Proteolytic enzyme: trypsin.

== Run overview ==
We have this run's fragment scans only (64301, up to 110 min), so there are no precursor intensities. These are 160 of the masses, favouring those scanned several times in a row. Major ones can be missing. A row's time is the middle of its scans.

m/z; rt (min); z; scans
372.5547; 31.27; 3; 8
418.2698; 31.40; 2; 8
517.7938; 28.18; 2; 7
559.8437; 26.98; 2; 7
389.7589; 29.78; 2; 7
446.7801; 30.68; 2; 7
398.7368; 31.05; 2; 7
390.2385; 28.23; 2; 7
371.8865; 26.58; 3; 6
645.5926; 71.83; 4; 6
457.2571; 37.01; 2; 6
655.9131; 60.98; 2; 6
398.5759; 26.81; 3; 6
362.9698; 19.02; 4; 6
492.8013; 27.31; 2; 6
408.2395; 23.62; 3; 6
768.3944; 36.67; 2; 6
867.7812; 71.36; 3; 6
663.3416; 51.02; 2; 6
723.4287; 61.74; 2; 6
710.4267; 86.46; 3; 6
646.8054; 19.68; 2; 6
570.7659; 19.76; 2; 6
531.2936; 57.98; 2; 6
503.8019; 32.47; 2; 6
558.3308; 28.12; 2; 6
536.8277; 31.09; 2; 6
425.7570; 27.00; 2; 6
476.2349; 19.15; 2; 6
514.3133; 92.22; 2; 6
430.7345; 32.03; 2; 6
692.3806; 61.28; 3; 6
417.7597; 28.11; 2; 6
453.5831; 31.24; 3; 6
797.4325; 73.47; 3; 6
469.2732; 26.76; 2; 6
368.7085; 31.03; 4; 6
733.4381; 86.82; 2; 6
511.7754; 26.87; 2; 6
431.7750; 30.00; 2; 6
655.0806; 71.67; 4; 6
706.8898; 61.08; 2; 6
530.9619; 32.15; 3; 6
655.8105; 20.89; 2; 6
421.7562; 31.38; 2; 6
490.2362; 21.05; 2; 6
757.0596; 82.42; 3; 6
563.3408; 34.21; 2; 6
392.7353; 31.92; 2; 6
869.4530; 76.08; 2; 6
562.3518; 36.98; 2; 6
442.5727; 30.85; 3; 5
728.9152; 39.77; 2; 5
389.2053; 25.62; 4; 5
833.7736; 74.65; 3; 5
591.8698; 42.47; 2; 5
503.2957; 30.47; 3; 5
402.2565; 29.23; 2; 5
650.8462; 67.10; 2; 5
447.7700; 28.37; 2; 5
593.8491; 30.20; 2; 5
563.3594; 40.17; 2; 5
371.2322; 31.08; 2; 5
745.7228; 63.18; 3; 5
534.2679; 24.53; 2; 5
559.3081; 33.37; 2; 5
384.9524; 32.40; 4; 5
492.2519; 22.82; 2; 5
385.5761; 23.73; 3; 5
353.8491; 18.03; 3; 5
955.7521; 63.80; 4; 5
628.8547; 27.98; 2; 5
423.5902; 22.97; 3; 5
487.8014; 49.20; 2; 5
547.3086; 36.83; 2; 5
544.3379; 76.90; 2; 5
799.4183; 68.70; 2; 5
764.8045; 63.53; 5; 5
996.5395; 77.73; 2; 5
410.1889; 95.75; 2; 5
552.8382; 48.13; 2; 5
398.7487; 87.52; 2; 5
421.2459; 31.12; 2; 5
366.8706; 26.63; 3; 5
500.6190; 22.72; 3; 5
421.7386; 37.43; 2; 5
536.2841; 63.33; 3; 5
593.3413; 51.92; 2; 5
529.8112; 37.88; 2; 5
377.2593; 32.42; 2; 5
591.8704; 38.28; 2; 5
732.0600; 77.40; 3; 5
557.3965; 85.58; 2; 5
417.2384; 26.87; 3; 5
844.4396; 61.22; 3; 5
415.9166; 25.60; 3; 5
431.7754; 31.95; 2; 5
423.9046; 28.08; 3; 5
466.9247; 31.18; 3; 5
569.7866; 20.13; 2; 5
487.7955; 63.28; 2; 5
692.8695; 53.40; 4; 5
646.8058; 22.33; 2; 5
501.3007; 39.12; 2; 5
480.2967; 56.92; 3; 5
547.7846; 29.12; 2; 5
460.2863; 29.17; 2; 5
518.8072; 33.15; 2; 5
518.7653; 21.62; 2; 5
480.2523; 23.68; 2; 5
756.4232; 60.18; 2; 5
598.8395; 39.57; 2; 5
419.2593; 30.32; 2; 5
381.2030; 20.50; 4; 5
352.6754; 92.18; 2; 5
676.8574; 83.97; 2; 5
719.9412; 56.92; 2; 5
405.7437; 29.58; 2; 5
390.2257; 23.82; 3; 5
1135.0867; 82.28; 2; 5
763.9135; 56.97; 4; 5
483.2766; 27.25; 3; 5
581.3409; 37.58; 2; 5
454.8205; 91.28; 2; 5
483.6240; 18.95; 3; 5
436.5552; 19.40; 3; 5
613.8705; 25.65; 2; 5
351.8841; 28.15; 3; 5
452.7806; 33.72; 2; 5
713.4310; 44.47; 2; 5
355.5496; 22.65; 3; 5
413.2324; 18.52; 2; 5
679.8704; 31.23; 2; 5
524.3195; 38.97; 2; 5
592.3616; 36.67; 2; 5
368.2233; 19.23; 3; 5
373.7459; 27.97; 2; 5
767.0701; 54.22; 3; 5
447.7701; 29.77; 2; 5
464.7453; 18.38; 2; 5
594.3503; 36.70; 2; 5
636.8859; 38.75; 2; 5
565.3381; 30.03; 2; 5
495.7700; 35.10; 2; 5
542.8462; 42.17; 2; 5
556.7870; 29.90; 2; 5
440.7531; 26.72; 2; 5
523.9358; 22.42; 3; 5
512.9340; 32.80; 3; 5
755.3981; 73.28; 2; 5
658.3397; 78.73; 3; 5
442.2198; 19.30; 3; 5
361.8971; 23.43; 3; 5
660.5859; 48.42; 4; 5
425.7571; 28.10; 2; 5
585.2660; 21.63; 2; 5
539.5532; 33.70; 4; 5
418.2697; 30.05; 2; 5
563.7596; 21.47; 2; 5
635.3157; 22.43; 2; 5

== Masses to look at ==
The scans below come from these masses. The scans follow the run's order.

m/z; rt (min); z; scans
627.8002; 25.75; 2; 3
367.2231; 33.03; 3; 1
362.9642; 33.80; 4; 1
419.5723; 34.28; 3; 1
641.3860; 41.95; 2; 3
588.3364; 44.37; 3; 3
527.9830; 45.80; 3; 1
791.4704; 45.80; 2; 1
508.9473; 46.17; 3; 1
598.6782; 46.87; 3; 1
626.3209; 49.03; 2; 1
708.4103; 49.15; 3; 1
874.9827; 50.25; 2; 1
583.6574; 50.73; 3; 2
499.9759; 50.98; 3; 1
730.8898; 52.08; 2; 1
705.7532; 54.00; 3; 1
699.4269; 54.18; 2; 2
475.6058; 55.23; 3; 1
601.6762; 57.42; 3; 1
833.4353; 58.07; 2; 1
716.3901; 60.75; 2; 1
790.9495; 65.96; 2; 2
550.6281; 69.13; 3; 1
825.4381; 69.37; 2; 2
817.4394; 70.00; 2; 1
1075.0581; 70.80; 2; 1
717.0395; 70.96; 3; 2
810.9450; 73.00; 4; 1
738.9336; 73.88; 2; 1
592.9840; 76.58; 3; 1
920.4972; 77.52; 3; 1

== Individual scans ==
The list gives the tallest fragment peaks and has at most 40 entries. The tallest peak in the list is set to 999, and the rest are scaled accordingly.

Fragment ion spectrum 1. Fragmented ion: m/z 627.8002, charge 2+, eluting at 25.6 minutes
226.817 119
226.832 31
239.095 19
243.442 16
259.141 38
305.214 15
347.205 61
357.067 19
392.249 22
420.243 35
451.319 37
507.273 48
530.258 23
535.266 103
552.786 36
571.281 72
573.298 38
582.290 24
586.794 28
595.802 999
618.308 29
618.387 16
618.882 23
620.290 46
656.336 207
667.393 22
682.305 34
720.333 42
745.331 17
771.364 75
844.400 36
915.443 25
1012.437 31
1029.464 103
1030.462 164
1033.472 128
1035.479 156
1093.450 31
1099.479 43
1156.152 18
ID: (+304.21)-DDM(+15.99)PEATR
Chance of being right: 90%
Fragment annotation:
- 595.802: prec-CH4SO++
- 656.336: y6-CH4SO
- 535.266: b2
- 771.364: y7-CH4SO
- 347.205: y3
- 507.273: a2
- 720.333: y6
- 259.141: y2-NH3
- 573.298: y5
- 844.400: b5-CH4SO
- 420.243: b1
- 682.305: b3
- 618.308: b3-CH4SO
- 915.443: b6-CH4SO
- 392.249: a1
- 305.214: whole tag

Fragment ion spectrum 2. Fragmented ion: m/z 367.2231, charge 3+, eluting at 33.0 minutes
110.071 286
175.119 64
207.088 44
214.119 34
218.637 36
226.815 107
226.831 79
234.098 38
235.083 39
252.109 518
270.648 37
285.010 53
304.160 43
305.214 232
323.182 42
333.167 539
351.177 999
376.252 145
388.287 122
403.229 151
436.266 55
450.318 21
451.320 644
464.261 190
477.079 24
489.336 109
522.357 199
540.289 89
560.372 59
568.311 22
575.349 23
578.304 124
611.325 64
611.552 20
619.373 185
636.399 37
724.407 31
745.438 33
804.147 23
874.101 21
ID: (+304.21)-AIAHVER
Chance of being right: 99%
Fragment annotation:
- 110.071: Imm-H
- 305.214: whole tag
- 403.229: y3
- 376.252: b1
- 489.336: b2
- 540.289: y4
- 175.119: y1
- 611.325: y5
- 560.372: b3
- 304.160: y2
- 270.648: y4++
- 724.407: y6

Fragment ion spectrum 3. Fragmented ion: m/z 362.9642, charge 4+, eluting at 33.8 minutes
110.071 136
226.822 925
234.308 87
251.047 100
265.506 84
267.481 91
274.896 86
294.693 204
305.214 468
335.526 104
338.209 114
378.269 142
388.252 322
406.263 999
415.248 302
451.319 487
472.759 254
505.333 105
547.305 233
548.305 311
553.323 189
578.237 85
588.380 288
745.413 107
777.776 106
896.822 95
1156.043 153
ID: (+304.21)-TVDGPSHK(+304.21)
Chance of being right: 99%
Fragment annotation:
- 406.263: b1
- 451.319: y1
- 305.214: whole tag
- 415.248: y5++
- 588.380: y2
- 472.759: y6++
- 294.693: y2++
- 378.269: a1
- 110.071: Imm-H
- 338.209: y3++
- 505.333: b2

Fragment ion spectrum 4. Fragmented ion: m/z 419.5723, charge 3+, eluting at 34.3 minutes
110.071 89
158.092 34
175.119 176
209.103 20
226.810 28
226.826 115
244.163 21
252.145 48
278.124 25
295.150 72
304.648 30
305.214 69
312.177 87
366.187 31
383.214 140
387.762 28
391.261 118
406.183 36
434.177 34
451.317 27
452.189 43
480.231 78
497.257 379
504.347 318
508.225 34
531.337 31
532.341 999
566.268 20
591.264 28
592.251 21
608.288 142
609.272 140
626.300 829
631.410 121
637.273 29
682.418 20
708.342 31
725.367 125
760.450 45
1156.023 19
ID: (+304.21)-NLVENAHR
Chance of being right: 99%
Fragment annotation:
- 532.341: b2
- 626.300: y5
- 497.257: y4
- 504.347: a2
- 175.119: y1
- 608.288: y5-H2O
- 609.272: y5-NH3
- 383.214: y3
- 725.367: y6
- 631.410: b3
- 391.261: a1
- 110.071: Imm-H
- 312.177: y2
- 480.231: y4-NH3
- 295.150: y2-NH3
- 305.214: whole tag
- 760.450: b4
- 452.189: internal ENAH
- 158.092: y1-NH3
- 366.187: y3-NH3
- 708.342: y6-NH3
- 304.648: y5-H2O++
- 209.103: internal AH

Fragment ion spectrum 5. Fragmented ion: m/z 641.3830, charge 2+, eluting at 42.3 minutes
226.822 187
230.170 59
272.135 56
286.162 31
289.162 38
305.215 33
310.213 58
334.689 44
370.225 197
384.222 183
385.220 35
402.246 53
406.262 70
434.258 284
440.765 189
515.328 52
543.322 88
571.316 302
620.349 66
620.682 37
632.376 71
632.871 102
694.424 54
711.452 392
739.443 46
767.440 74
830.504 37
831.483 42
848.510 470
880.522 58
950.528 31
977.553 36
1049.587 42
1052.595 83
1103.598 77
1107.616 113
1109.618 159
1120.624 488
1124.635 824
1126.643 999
ID: (+304.21)-EHPVLLNR
Chance of being right: 99%
Fragment annotation:
- 848.510: y7
- 711.452: y6
- 571.316: b2
- 434.258: b1
- 440.765: b5++
- 384.222: b4++
- 632.871: prec-NH3++
- 543.322: a2
- 767.440: b4
- 632.376: prec-H2O++
- 406.262: a1
- 310.213: internal PVL
- 880.522: b5
- 272.135: y2-NH3
- 694.424: y6-NH3
- 402.246: y3
- 515.328: y4
- 739.443: a4
- 831.483: y7-NH3
- 289.162: y2
- 385.220: y3-NH3
- 305.215: whole tag

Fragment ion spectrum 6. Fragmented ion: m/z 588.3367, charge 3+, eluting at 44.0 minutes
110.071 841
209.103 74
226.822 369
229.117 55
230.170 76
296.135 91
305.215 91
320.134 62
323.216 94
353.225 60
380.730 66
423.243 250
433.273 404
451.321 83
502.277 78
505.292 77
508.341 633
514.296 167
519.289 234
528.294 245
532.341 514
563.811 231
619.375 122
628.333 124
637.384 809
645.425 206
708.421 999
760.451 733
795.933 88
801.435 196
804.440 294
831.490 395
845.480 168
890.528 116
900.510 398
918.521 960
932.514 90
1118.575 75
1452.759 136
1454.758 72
ID: (+304.21)-QVIDASHAEGK(+304.21)
Chance of being right: 99%
Fragment annotation:
- 708.421: y4
- 918.521: b6
- 110.071: Imm-H
- 637.384: y3
- 760.451: b4
- 508.341: y2
- 532.341: b2
- 433.273: b1
- 900.510: b6-H2O
- 831.490: b5
- 423.243: y5++
- 528.294: b7++
- 519.289: b7-H2O++
- 563.811: b8++
- 645.425: b3
- 845.480: y5
- 628.333: b9++
- 619.375: y3-H2O
- 890.528: a6
- 305.215: whole tag
- 296.135: internal ASH
- 932.514: y6
- 451.321: y1
- 502.277: y7++
- 1118.575: y8
- 209.103: internal HA
- 229.117: internal ID

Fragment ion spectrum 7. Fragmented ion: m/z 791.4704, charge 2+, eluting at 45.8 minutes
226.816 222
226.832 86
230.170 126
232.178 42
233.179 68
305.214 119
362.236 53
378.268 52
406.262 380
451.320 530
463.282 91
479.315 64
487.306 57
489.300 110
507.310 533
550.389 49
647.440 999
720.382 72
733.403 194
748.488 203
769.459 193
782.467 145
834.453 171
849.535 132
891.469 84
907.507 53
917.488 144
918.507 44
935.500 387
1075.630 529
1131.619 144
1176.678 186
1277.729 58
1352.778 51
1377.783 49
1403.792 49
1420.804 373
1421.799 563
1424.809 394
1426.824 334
ID: (+304.21)-TTPETTPVK(+304.21)
Chance of being right: 99%
Fragment annotation:
- 647.440: y3
- 507.310: b2
- 451.320: y1
- 1075.630: y7
- 935.500: b6
- 406.262: b1
- 748.488: y4
- 733.403: b4
- 1176.678: y8
- 834.453: b5
- 782.467: prec-H2O++
- 917.488: b6-H2O
- 1131.619: b8
- 849.535: y5
- 305.214: whole tag
- 489.300: b2-H2O
- 479.315: a2
- 907.507: a6
- 378.268: a1
- 550.389: y2

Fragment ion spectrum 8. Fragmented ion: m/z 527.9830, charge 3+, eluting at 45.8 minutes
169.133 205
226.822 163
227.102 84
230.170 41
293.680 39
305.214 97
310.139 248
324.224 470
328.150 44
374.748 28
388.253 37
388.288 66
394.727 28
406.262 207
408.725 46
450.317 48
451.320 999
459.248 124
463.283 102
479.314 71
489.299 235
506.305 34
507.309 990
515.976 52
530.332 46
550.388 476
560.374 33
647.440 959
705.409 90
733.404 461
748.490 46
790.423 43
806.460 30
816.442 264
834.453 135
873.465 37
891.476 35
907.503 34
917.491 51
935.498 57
The same neutral mass as scan 7, in a different charge state and at about the same time. The peaks in common include scan 7's b2, b4, b5, b6, y1, y2, y3 and y4.
ID: (+304.21)-TTPETTPVK(+304.21)
Chance of being right: 99%
Fragment annotation:
- 451.320: y1
- 507.309: b2
- 647.440: y3
- 550.388: y2
- 324.224: y3++
- 733.404: b4
- 816.442: b5-H2O
- 310.139: internal TPE-H2O
- 489.299: b2-H2O
- 406.262: b1
- 834.453: b5
- 305.214: whole tag
- 705.409: a4
- 227.102: internal PE
- 479.314: a2
- 935.498: b6
- 917.491: b6-H2O
- 748.490: y4
- 328.150: internal TPE
- 907.503: a6
- 806.460: a5
- 374.748: y4++

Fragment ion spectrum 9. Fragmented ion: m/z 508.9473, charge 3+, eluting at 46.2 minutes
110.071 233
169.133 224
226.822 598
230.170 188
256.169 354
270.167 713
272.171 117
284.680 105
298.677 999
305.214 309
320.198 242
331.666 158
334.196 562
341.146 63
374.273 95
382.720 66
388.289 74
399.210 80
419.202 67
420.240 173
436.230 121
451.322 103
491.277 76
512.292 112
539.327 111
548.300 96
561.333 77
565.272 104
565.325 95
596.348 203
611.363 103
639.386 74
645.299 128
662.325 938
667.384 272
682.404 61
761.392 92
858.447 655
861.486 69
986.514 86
ID: (+304.21)-PHGAPVPENFR
Chance of being right: 99%
Fragment annotation:
- 298.677: b3++
- 662.325: y5
- 270.167: b2++
- 858.447: y7
- 334.196: b4++
- 305.214: whole tag
- 667.384: b4
- 110.071: Imm-H
- 596.348: b3
- 331.666: y5++
- 645.299: y5-NH3
- 436.230: y3
- 539.327: b2
- 565.272: y4
- 374.273: a1
- 761.392: y6
- 639.386: a4
- 419.202: y3-NH3
- 382.720: b5++
- 341.146: internal PEN

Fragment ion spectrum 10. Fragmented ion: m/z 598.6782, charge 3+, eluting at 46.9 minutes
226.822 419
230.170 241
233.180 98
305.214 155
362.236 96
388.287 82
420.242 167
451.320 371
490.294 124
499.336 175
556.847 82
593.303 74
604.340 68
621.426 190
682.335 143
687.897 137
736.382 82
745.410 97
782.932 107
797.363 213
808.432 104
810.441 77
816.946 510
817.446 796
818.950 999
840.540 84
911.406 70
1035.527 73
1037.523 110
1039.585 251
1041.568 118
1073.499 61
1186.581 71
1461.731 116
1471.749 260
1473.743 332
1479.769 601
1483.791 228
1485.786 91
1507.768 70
ID: (+304.21)-DFDDNK(+304.21)K(+304.21)
Chance of being right: 98%
Fragment annotation:
- 451.320: y1
- 797.363: b4
- 499.336: y3++
- 420.242: b1
- 305.214: whole tag
- 682.335: b3
- 687.897: y6++
- 556.847: y4++
- 911.406: b5

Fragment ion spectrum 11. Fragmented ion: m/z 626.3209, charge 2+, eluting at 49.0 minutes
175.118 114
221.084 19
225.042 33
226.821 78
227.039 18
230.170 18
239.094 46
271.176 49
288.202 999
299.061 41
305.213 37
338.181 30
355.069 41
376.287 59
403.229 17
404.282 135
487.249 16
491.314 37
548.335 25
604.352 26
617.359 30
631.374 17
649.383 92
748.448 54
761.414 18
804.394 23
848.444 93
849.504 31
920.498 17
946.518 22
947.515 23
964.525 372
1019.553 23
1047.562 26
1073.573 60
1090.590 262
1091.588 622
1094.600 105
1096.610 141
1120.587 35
ID: (+304.21)-YGPYEYR
Chance of being right: 90%
Fragment annotation:
- 175.118: y1
- 305.213: whole tag
- 338.181: y2
- 604.352: b3-H2O
Looks chimeric with: (+304.21)-VSGTVTDIR, charge 2, m/z 626.36; its peaks: y2 288.202, y3 403.229, b2 491.314, b3 548.335, b4 649.383, b5 748.448, y7 761.414, y8 848.444, b6 849.504, b7 964.525

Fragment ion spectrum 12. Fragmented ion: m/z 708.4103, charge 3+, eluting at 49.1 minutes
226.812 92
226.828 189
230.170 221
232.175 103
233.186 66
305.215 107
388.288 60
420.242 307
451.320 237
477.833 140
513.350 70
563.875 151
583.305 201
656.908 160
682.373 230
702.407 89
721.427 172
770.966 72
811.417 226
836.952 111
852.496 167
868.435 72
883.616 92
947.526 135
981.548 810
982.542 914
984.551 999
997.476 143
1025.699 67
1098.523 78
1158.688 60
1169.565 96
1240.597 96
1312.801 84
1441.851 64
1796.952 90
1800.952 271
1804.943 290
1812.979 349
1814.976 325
ID: (+304.21)-DYVEGETAAK(+304.21)K(+304.21)
Chance of being right: 99%
Fragment annotation:
- 420.242: b1
- 451.320: y1
- 682.373: b3
- 811.417: b4
- 583.305: b2
- 721.427: y8++
- 852.496: y10++
- 656.908: y7++
- 563.875: y5++
- 997.476: b6
- 477.833: y3++
- 836.952: b10++
- 305.215: whole tag
- 1169.565: b8
- 1240.597: b9
- 883.616: y2
- 702.407: prec-H2O+++
- 1312.801: y7
- 1098.523: b7
- 770.966: y9++
- 868.435: b5
- 513.350: y4++
- 1025.699: y4
- 1441.851: y8

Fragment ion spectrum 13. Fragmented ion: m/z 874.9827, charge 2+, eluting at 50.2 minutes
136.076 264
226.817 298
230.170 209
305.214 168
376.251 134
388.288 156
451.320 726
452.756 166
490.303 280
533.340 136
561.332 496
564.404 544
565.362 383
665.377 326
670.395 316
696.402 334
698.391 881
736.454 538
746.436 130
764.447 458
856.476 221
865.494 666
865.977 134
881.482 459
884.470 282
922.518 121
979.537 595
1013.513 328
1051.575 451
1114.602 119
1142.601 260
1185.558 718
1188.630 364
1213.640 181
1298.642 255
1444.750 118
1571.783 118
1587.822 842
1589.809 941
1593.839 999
ID: (+304.21)-GQAHWEGDIK(+304.21)
Chance of being right: 99%
Fragment annotation:
- 698.391: b4
- 451.320: y1
- 1185.558: b8
- 865.494: y5
- 564.404: y2
- 736.454: y4
- 561.332: b3
- 1051.575: y6
- 1188.630: y7
- 1013.513: b6
- 670.395: a4
- 884.470: b5
- 1298.642: b9
- 856.476: a5
- 305.214: whole tag
- 533.340: a3
- 865.977: prec-H2O++

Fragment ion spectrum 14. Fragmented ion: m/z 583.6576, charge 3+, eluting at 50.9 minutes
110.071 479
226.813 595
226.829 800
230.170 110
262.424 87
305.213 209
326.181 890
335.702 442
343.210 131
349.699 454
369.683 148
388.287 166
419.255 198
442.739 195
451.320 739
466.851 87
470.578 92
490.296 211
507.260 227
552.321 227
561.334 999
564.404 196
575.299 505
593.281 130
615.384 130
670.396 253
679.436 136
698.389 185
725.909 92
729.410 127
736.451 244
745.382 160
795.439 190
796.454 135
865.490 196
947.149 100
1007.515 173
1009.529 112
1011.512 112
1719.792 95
Same neutral mass as scan 13, in a different charge state. Shared peaks include that scan's b3, b4, y1, y2, y4 and y5.
ID: (+304.21)-GQAHWEGDIK(+304.21)
Chance of being right: 99%
Fragment annotation:
- 561.334: b3
- 451.320: y1
- 110.071: Imm-H
- 349.699: b4++
- 670.396: a4
- 736.451: y4
- 507.260: b6++
- 490.296: b2
- 305.213: whole tag
- 865.490: y5
- 564.404: y2
- 442.739: b5++
- 698.389: b4
- 679.436: y3
- 593.281: b8++

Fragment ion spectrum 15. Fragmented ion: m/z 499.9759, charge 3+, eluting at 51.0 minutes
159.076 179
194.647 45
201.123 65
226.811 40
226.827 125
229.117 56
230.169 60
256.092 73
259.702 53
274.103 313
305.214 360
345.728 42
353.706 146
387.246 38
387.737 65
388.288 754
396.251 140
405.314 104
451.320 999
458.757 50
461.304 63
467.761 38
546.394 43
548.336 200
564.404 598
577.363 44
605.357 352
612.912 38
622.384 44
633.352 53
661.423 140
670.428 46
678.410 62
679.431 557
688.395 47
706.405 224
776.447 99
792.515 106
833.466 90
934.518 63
ID: TGDK(+304.21)LDIK(+304.21)
Chance of being right: 99%
Fragment annotation:
- 451.320: y1
- 564.404: y2
- 679.431: y3
- 305.214: whole tag
- 605.357: internal GDK(+304.21)
- 274.103: b3
- 706.405: b4
- 548.336: internal DK(+304.21)
- 159.076: b2
- 353.706: b4++
- 661.423: y3-H2O
- 792.515: y4
- 776.447: internal DK(+304.21)LD
- 256.092: b3-H2O
- 201.123: internal LD-CO
- 934.518: b6
- 678.410: a4
- 229.117: internal LD
- 458.757: b6-H2O++
- 688.395: b4-H2O
- 670.428: y6++
- 546.394: y2-H2O
- 467.761: b6++
- 612.912: y5++

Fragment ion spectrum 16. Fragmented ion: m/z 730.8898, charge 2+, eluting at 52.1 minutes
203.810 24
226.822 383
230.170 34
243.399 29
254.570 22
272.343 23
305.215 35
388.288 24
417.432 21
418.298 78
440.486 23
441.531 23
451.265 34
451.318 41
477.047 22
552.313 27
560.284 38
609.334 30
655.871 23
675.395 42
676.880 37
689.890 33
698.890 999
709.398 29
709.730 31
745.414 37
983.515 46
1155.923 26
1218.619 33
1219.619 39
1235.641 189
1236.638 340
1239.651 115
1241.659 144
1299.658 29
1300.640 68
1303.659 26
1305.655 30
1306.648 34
ID: (+304.21)-LQESM(+15.99)TYIR
Chance of being right: 90%
Fragment annotation:
- 698.890: prec-CH4SO++
- 418.298: b1
- 675.395: b3
- 745.414: b4-NH3
- 305.215: whole tag
- 451.265: y3
- 552.313: y4

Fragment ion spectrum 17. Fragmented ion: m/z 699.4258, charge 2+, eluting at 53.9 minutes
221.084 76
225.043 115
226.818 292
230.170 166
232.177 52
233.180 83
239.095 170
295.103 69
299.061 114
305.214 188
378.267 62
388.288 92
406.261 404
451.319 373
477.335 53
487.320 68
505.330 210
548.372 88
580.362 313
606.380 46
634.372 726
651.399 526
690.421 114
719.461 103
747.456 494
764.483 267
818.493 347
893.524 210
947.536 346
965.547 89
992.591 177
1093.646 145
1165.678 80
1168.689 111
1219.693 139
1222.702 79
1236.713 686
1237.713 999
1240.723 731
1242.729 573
ID: (+304.21)-TVEIAEK(+304.21)
Chance of being right: 95%
Fragment annotation:
- 634.372: b3
- 651.399: y3
- 747.456: b4
- 406.261: b1
- 451.319: y1
- 818.493: b5
- 947.536: b6
- 580.362: y2
- 764.483: y4
- 505.330: b2
- 893.524: y5
- 305.214: whole tag
- 992.591: y6
- 690.421: prec-H2O++
- 719.461: a4
- 487.320: b2-H2O
- 378.267: a1
- 477.335: a2
- 606.380: a3

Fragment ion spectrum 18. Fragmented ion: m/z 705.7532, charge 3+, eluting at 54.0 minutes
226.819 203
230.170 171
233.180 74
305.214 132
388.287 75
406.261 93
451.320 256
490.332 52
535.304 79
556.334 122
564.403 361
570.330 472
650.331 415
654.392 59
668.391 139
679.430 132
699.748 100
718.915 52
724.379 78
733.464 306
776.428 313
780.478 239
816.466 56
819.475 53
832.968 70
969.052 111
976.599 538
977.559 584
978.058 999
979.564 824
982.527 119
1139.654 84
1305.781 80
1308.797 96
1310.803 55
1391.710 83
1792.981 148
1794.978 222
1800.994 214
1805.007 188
ID: (+304.21)-TEDGK(+304.21)PVTDLK(+304.21)
Chance of being right: 99%
Fragment annotation:
- 976.599: y6
- 570.330: b5++
- 650.331: b3
- 564.403: y2
- 776.428: b9++
- 733.464: y8++
- 451.320: y1
- 780.478: y4
- 668.391: b7++
- 305.214: whole tag
- 679.430: y3
- 699.748: prec-H2O+++
- 406.261: b1
- 1139.654: b5
- 535.304: b2
- 832.968: b10++
- 718.915: b8++
- 490.332: internal GK(+304.21)

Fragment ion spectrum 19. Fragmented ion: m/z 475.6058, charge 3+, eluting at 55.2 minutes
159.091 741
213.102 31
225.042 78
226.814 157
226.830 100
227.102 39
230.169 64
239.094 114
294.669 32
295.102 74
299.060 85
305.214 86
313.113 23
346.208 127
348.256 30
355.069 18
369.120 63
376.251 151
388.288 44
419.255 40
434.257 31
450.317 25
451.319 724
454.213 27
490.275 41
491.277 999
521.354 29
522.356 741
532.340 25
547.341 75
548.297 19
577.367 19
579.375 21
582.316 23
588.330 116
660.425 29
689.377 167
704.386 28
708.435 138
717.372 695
ID: (+304.21)-ADPEWAK(+304.21)
Chance of being right: 99%
Fragment annotation:
- 491.277: b2
- 159.091: Imm-W
- 522.356: y2
- 451.319: y1
- 717.372: b4
- 689.377: a4
- 376.251: b1
- 708.435: y3
- 346.208: y3-NH3++
- 588.330: b3
- 305.214: whole tag
- 227.102: internal PE
- 348.256: a1

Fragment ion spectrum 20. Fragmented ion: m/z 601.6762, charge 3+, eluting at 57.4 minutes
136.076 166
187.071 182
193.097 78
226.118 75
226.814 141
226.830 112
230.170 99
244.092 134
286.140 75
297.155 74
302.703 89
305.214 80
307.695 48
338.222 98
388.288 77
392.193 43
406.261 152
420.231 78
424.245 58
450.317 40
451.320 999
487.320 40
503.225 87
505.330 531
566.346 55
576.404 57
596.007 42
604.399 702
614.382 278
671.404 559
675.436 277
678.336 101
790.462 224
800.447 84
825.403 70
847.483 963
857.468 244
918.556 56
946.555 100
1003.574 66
ID: (+304.21)-TVVADGVGQ(+0.98)GYK(+304.21)
Chance of being right: 99%
Fragment annotation:
- 451.320: y1
- 847.483: b6
- 604.399: b3
- 671.404: y3
- 505.330: b2
- 614.382: y2
- 675.436: b4
- 857.468: y5
- 790.462: b5
- 187.071: internal AD
- 136.076: Imm-Y
- 406.261: b1
- 244.092: internal ADG
- 946.555: b7
- 800.447: y4
- 305.214: whole tag
- 286.140: internal VAD
- 1003.574: b8
- 576.404: a3
- 918.556: a7
- 307.695: y2++
- 596.007: prec-NH3+++
- 487.320: b2-H2O

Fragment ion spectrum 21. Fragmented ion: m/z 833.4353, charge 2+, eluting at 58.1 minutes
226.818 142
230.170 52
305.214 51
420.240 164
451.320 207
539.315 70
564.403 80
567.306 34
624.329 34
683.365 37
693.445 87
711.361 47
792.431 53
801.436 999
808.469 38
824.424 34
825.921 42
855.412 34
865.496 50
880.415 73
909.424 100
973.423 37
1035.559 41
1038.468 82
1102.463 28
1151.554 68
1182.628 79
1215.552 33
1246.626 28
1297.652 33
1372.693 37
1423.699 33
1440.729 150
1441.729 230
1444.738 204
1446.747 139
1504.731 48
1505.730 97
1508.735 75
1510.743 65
ID: (+304.21)-DFGSM(+15.99)DELK(+304.21)
Chance of being right: 99%
Fragment annotation:
- 801.436: prec-CH4SO++
- 451.320: y1
- 420.240: b1
- 909.424: b6-CH4SO
- 693.445: y3
- 1038.468: b7-CH4SO
- 564.403: y2
- 1182.628: y8-CH4SO
- 539.315: a2
- 1151.554: b8-CH4SO
- 305.214: whole tag
- 711.361: b4
- 1035.559: y7-CH4SO
- 808.469: y4
- 683.365: a4
- 973.423: b6
- 624.329: b3
- 567.306: b2
- 824.424: prec-H2O++
- 1215.552: b8
- 1246.626: y8
- 1102.463: b7

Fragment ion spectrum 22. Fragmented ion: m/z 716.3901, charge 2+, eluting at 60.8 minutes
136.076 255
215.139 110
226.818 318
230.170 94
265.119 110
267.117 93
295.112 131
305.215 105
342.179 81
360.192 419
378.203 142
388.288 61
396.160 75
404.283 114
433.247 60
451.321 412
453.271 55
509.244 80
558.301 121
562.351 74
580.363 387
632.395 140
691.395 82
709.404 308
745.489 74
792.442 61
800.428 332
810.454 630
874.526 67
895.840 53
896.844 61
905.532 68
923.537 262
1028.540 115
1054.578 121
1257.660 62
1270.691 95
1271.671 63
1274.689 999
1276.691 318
ID: LTYMLTEEK(+304.21)
Chance of being right: 90%
Alternative assignments: LTYMITEEK(+304.21) (5%)
I/L variants: identical fragment masses.
Fragment annotation (top candidate):
- 810.454: y4
- 360.192: b3-H2O
- 451.321: y1
- 580.363: y2
- 709.404: y3
- 923.537: y5
- 136.076: Imm-Y
- 378.203: b3
- 295.112: internal YM
- 1054.578: y6
- 265.119: internal TY
- 215.139: b2
- 305.215: whole tag
- 267.117: internal YM-CO
- 691.395: y3-H2O
- 509.244: b4
- 396.160: internal TYM
- 562.351: y2-H2O
- 905.532: y5-H2O
- 792.442: y4-H2O
- 453.271: y5-H2O++

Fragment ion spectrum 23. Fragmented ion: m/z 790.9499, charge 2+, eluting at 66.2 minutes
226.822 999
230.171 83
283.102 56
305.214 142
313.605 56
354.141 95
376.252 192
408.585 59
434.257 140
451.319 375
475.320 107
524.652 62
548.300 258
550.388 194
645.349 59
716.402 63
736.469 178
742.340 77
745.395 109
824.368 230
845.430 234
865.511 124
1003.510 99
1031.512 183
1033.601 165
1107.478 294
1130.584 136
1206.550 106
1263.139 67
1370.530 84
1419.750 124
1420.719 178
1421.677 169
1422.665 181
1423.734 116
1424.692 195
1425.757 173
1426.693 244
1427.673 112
ID: (+304.21)-ENPAEWVK(+304.21)
Chance of being right: 99%
Fragment annotation:
- 451.319: y1
- 548.300: b2
- 845.430: b5
- 550.388: y2
- 1031.512: b6
- 736.469: y3
- 1033.601: y6
- 305.214: whole tag
- 434.257: b1
- 1130.584: b7
- 865.511: y4
- 1003.510: a6
- 645.349: b3

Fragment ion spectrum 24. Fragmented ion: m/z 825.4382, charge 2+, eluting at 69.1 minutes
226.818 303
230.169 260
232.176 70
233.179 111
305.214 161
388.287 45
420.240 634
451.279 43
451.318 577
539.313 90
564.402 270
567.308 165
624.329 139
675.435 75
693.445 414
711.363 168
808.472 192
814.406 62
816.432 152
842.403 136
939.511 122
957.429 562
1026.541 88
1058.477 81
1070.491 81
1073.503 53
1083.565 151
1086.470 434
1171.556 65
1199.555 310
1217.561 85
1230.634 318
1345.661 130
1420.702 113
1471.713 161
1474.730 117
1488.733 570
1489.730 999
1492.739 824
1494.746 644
Against scan 21, this peptide measures about 15.99 Da lighter. Shared peaks include that scan's b1, b2, b3, b4, y1, y2, y3 and y4. Shifted by that mass: that scan's b6 to 957.429, b7 to 1086.470, b8 to 1199.555, y8 to 1230.634.
ID: (+304.21)-DFGSMDELK(+304.21)
Chance of being right: 99%
Fragment annotation:
- 420.240: b1
- 451.318: y1
- 957.429: b6
- 1086.470: b7
- 693.445: y3
- 1230.634: y8
- 1199.555: b8
- 564.402: y2
- 808.472: y4
- 711.363: b4
- 567.308: b2
- 305.214: whole tag
- 816.432: prec-H2O++
- 1083.565: y7
- 624.329: b3
- 842.403: b5
- 939.511: y5
- 539.313: a2
- 1026.541: y6
- 1058.477: a7
- 675.435: y3-H2O
- 1171.556: a8
- 814.406: a5

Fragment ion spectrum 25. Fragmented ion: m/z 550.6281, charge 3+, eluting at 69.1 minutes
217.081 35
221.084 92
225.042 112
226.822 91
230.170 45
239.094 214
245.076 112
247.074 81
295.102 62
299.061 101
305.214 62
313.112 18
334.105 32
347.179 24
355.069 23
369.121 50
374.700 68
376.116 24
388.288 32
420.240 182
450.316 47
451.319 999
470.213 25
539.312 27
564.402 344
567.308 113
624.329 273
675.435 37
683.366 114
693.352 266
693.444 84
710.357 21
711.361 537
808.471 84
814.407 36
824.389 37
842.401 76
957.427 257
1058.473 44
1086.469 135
The same neutral mass as scan 24, at another charge and at about the same time. The peaks in common include that scan's b4, b5, b6, b7, y1, y2, y3 and y4.
ID: (+304.21)-DFGSMDELK(+304.21)
Chance of being right: 99%
Fragment annotation:
- 451.319: y1
- 711.361: b4
- 564.402: y2
- 624.329: b3
- 693.352: b4-H2O
- 957.427: b6
- 420.240: b1
- 1086.469: b7
- 683.366: a4
- 567.308: b2
- 245.076: internal DE
- 808.471: y4
- 693.444: y3
- 247.074: internal MD
- 842.401: b5
- 305.214: whole tag
- 1058.473: a7
- 824.389: b5-H2O
- 675.435: y3-H2O
- 814.407: a5
- 217.081: internal DE-CO
- 334.105: internal SMD
- 539.312: a2
- 376.116: internal MDE

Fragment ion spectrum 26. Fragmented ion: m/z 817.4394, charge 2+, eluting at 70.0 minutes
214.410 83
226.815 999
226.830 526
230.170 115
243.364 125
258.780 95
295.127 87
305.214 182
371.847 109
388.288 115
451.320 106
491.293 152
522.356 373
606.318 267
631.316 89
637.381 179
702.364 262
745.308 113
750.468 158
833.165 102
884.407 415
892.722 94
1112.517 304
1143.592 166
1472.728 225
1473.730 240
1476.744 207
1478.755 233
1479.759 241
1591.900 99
ID: (+304.21)-WDYDIDAK(+304.21)
Chance of being right: 99%
Fragment annotation:
- 884.407: b4
- 522.356: y2
- 1112.517: b6
- 606.318: b2
- 305.214: whole tag
- 637.381: y3
- 1143.592: y7
- 750.468: y4
- 491.293: b1
- 451.320: y1

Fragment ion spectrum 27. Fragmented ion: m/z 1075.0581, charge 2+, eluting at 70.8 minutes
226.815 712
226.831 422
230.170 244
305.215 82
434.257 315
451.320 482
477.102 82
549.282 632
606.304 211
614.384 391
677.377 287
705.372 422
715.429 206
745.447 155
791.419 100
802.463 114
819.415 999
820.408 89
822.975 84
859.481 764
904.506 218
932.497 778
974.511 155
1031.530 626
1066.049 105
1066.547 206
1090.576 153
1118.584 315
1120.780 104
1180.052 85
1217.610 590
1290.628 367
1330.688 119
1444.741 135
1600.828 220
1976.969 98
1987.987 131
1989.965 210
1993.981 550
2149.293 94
ID: (+304.21)-EDGVNIWGDGSTYK(+304.21)
Chance of being right: 99%
Fragment annotation:
- 819.415: b5
- 932.497: b6
- 859.481: y5
- 549.282: b2
- 1031.530: y7
- 1217.610: y8
- 451.320: y1
- 705.372: b4
- 614.384: y2
- 1290.628: b9
- 434.257: b1
- 1118.584: b7
- 677.377: a4
- 1600.828: y12
- 904.506: a6
- 606.304: b3
- 715.429: y3
- 1066.547: prec-NH3++
- 974.511: y6
- 1444.741: y10
- 1330.688: y9
- 802.463: y4
- 1066.049: prec-H2O++
- 791.419: a5
- 305.215: whole tag

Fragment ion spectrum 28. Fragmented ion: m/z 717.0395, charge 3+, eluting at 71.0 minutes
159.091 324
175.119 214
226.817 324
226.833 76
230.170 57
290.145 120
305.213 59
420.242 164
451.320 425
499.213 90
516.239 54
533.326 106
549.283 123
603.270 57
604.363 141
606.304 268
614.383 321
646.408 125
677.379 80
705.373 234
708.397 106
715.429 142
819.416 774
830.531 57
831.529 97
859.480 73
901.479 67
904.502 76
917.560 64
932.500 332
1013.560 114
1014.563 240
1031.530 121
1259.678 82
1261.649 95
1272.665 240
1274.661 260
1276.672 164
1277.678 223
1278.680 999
The same neutral mass as scan 27, in a different charge state and at about the same time. Recurring here: scan 27's b4, b5, b6, y1, y2, y3, y5 and y7.
ID: (+304.21)-EDGVNIWGDGSTYK(+304.21)
Chance of being right: 98%
Fragment annotation:
- 819.416: b5
- 451.320: y1
- 932.500: b6
- 159.091: Imm-W
- 614.383: y2
- 606.304: b3
- 705.373: b4
- 715.429: y3
- 549.283: b2
- 1031.530: y7
- 677.379: a4
- 904.502: a6
- 859.480: y5
- 305.213: whole tag
Looks chimeric with: (+304.21)-DLLALSPEDR, charge 2, m/z 716.90; its peaks: y1 175.119, y2 290.145, y4 516.239, b2 533.326, y5 603.270, b3 646.408, b5 830.531, b6 917.560, y9 1013.560

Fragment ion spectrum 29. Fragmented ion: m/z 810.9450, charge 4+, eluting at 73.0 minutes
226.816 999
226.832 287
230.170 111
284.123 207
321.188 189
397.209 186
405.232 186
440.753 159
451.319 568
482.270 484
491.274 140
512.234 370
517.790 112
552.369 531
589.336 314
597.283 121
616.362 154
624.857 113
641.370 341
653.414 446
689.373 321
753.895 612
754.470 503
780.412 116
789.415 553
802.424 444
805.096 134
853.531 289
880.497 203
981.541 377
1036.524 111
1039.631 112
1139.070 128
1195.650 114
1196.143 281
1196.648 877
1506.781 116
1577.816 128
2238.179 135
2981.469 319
ID: (+304.21)-HQAPAATPVAEEAPEGIDLSVVTTTK(+304.21)
Chance of being right: 99%
Fragment annotation:
- 753.895: b12++
- 451.319: y1
- 789.415: b13++
- 552.369: y2
- 754.470: y4
- 482.270: b7-H2O++
- 653.414: y3
- 981.541: b7
- 512.234: internal PEGID
- 641.370: b3
- 689.373: b11++
- 589.336: b9++
- 853.531: y5
- 284.123: internal PEG
- 880.497: b6
- 321.188: b3++
- 397.209: internal PVAE
- 405.232: b5++
- 440.753: b6++
- 491.274: b7++
- 1577.816: b13
- 597.283: internal PVAEEA
- 1506.781: b12
- 780.412: b13-H2O++
- 624.857: b10++
- 1039.631: y7
- 1036.524: b18-NH3++

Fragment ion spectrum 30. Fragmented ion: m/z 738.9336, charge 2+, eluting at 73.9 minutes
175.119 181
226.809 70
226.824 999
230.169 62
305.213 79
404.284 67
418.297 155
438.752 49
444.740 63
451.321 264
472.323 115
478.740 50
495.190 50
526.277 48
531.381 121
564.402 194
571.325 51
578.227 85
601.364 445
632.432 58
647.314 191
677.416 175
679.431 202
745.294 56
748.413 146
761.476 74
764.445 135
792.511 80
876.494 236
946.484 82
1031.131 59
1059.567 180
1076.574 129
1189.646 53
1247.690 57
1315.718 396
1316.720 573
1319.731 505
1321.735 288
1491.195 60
ID: (+304.21)-LITQ(+0.98)DEAILR
Chance of being right: 99%
Fragment annotation:
- 601.364: y5
- 876.494: b5
- 175.119: y1
- 1059.567: y9
- 418.297: b1
- 1076.574: b7
- 531.381: b2
- 472.323: y4
- 946.484: y8
- 305.213: whole tag
- 761.476: b4
- 632.432: b3
- 1189.646: b8

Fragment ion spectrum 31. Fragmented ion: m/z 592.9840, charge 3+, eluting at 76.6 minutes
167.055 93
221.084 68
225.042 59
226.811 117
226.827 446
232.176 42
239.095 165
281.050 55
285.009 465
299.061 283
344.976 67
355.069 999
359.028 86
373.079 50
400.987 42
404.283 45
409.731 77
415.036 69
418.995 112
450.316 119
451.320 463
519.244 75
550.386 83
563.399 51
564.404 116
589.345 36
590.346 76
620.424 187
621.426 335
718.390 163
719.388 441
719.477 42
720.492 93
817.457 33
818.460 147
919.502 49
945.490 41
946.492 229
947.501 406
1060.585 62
ID: no peptide assigned

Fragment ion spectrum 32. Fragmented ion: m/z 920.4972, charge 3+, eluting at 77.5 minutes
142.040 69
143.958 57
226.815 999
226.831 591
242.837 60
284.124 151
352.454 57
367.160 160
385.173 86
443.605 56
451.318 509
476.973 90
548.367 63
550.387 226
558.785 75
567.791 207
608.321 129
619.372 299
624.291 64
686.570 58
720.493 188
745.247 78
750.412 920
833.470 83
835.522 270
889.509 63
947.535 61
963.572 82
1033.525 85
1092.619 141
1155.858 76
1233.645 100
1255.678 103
ID: (+304.21)-SQVMPADTVGTLYEQN(+0.98)GLVK(+304.21)
Chance of being right: 98%
Fragment annotation:
- 750.412: b4
- 451.318: y1
- 619.372: b3
- 835.522: y5
- 550.387: y2
- 720.493: y4
- 284.124: internal PAD
- 1092.619: y7
- 1255.678: y8
- 1233.645: b9
- 385.173: internal PADT
- 1033.525: b7
- 963.572: y6

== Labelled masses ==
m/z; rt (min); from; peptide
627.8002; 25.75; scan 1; (+304.21)-DDM(+15.99)PEATR
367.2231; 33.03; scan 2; (+304.21)-AIAHVER
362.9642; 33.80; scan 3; (+304.21)-TVDGPSHK(+304.21)
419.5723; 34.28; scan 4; (+304.21)-NLVENAHR
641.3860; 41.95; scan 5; (+304.21)-EHPVLLNR
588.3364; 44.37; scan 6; (+304.21)-QVIDASHAEGK(+304.21)
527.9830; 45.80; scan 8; (+304.21)-TTPETTPVK(+304.21)
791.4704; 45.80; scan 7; (+304.21)-TTPETTPVK(+304.21)
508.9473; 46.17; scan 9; (+304.21)-PHGAPVPENFR
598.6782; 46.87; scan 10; (+304.21)-DFDDNK(+304.21)K(+304.21)
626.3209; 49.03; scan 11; (+304.21)-YGPYEYR
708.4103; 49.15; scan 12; (+304.21)-DYVEGETAAK(+304.21)K(+304.21)
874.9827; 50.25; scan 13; (+304.21)-GQAHWEGDIK(+304.21)
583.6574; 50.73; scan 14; (+304.21)-GQAHWEGDIK(+304.21)
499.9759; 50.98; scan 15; TGDK(+304.21)LDIK(+304.21)
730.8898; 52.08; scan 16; (+304.21)-LQESM(+15.99)TYIR
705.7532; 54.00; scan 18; (+304.21)-TEDGK(+304.21)PVTDLK(+304.21)
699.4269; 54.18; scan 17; (+304.21)-TVEIAEK(+304.21)
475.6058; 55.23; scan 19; (+304.21)-ADPEWAK(+304.21)
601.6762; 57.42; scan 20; (+304.21)-TVVADGVGQ(+0.98)GYK(+304.21)
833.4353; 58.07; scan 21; (+304.21)-DFGSM(+15.99)DELK(+304.21)
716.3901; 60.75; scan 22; LTYMLTEEK(+304.21)
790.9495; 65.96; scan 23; (+304.21)-ENPAEWVK(+304.21)
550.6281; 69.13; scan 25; (+304.21)-DFGSMDELK(+304.21)
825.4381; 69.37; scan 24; (+304.21)-DFGSMDELK(+304.21)
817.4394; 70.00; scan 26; (+304.21)-WDYDIDAK(+304.21)
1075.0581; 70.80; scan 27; (+304.21)-EDGVNIWGDGSTYK(+304.21)
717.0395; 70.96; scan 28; (+304.21)-EDGVNIWGDGSTYK(+304.21)
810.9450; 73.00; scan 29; (+304.21)-HQAPAATPVAEEAPEGIDLSVVTTTK(+304.21)
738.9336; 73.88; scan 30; (+304.21)-LITQ(+0.98)DEAILR
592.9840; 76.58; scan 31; no label
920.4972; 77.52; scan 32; (+304.21)-SQVMPADTVGTLYEQN(+0.98)GLVK(+304.21)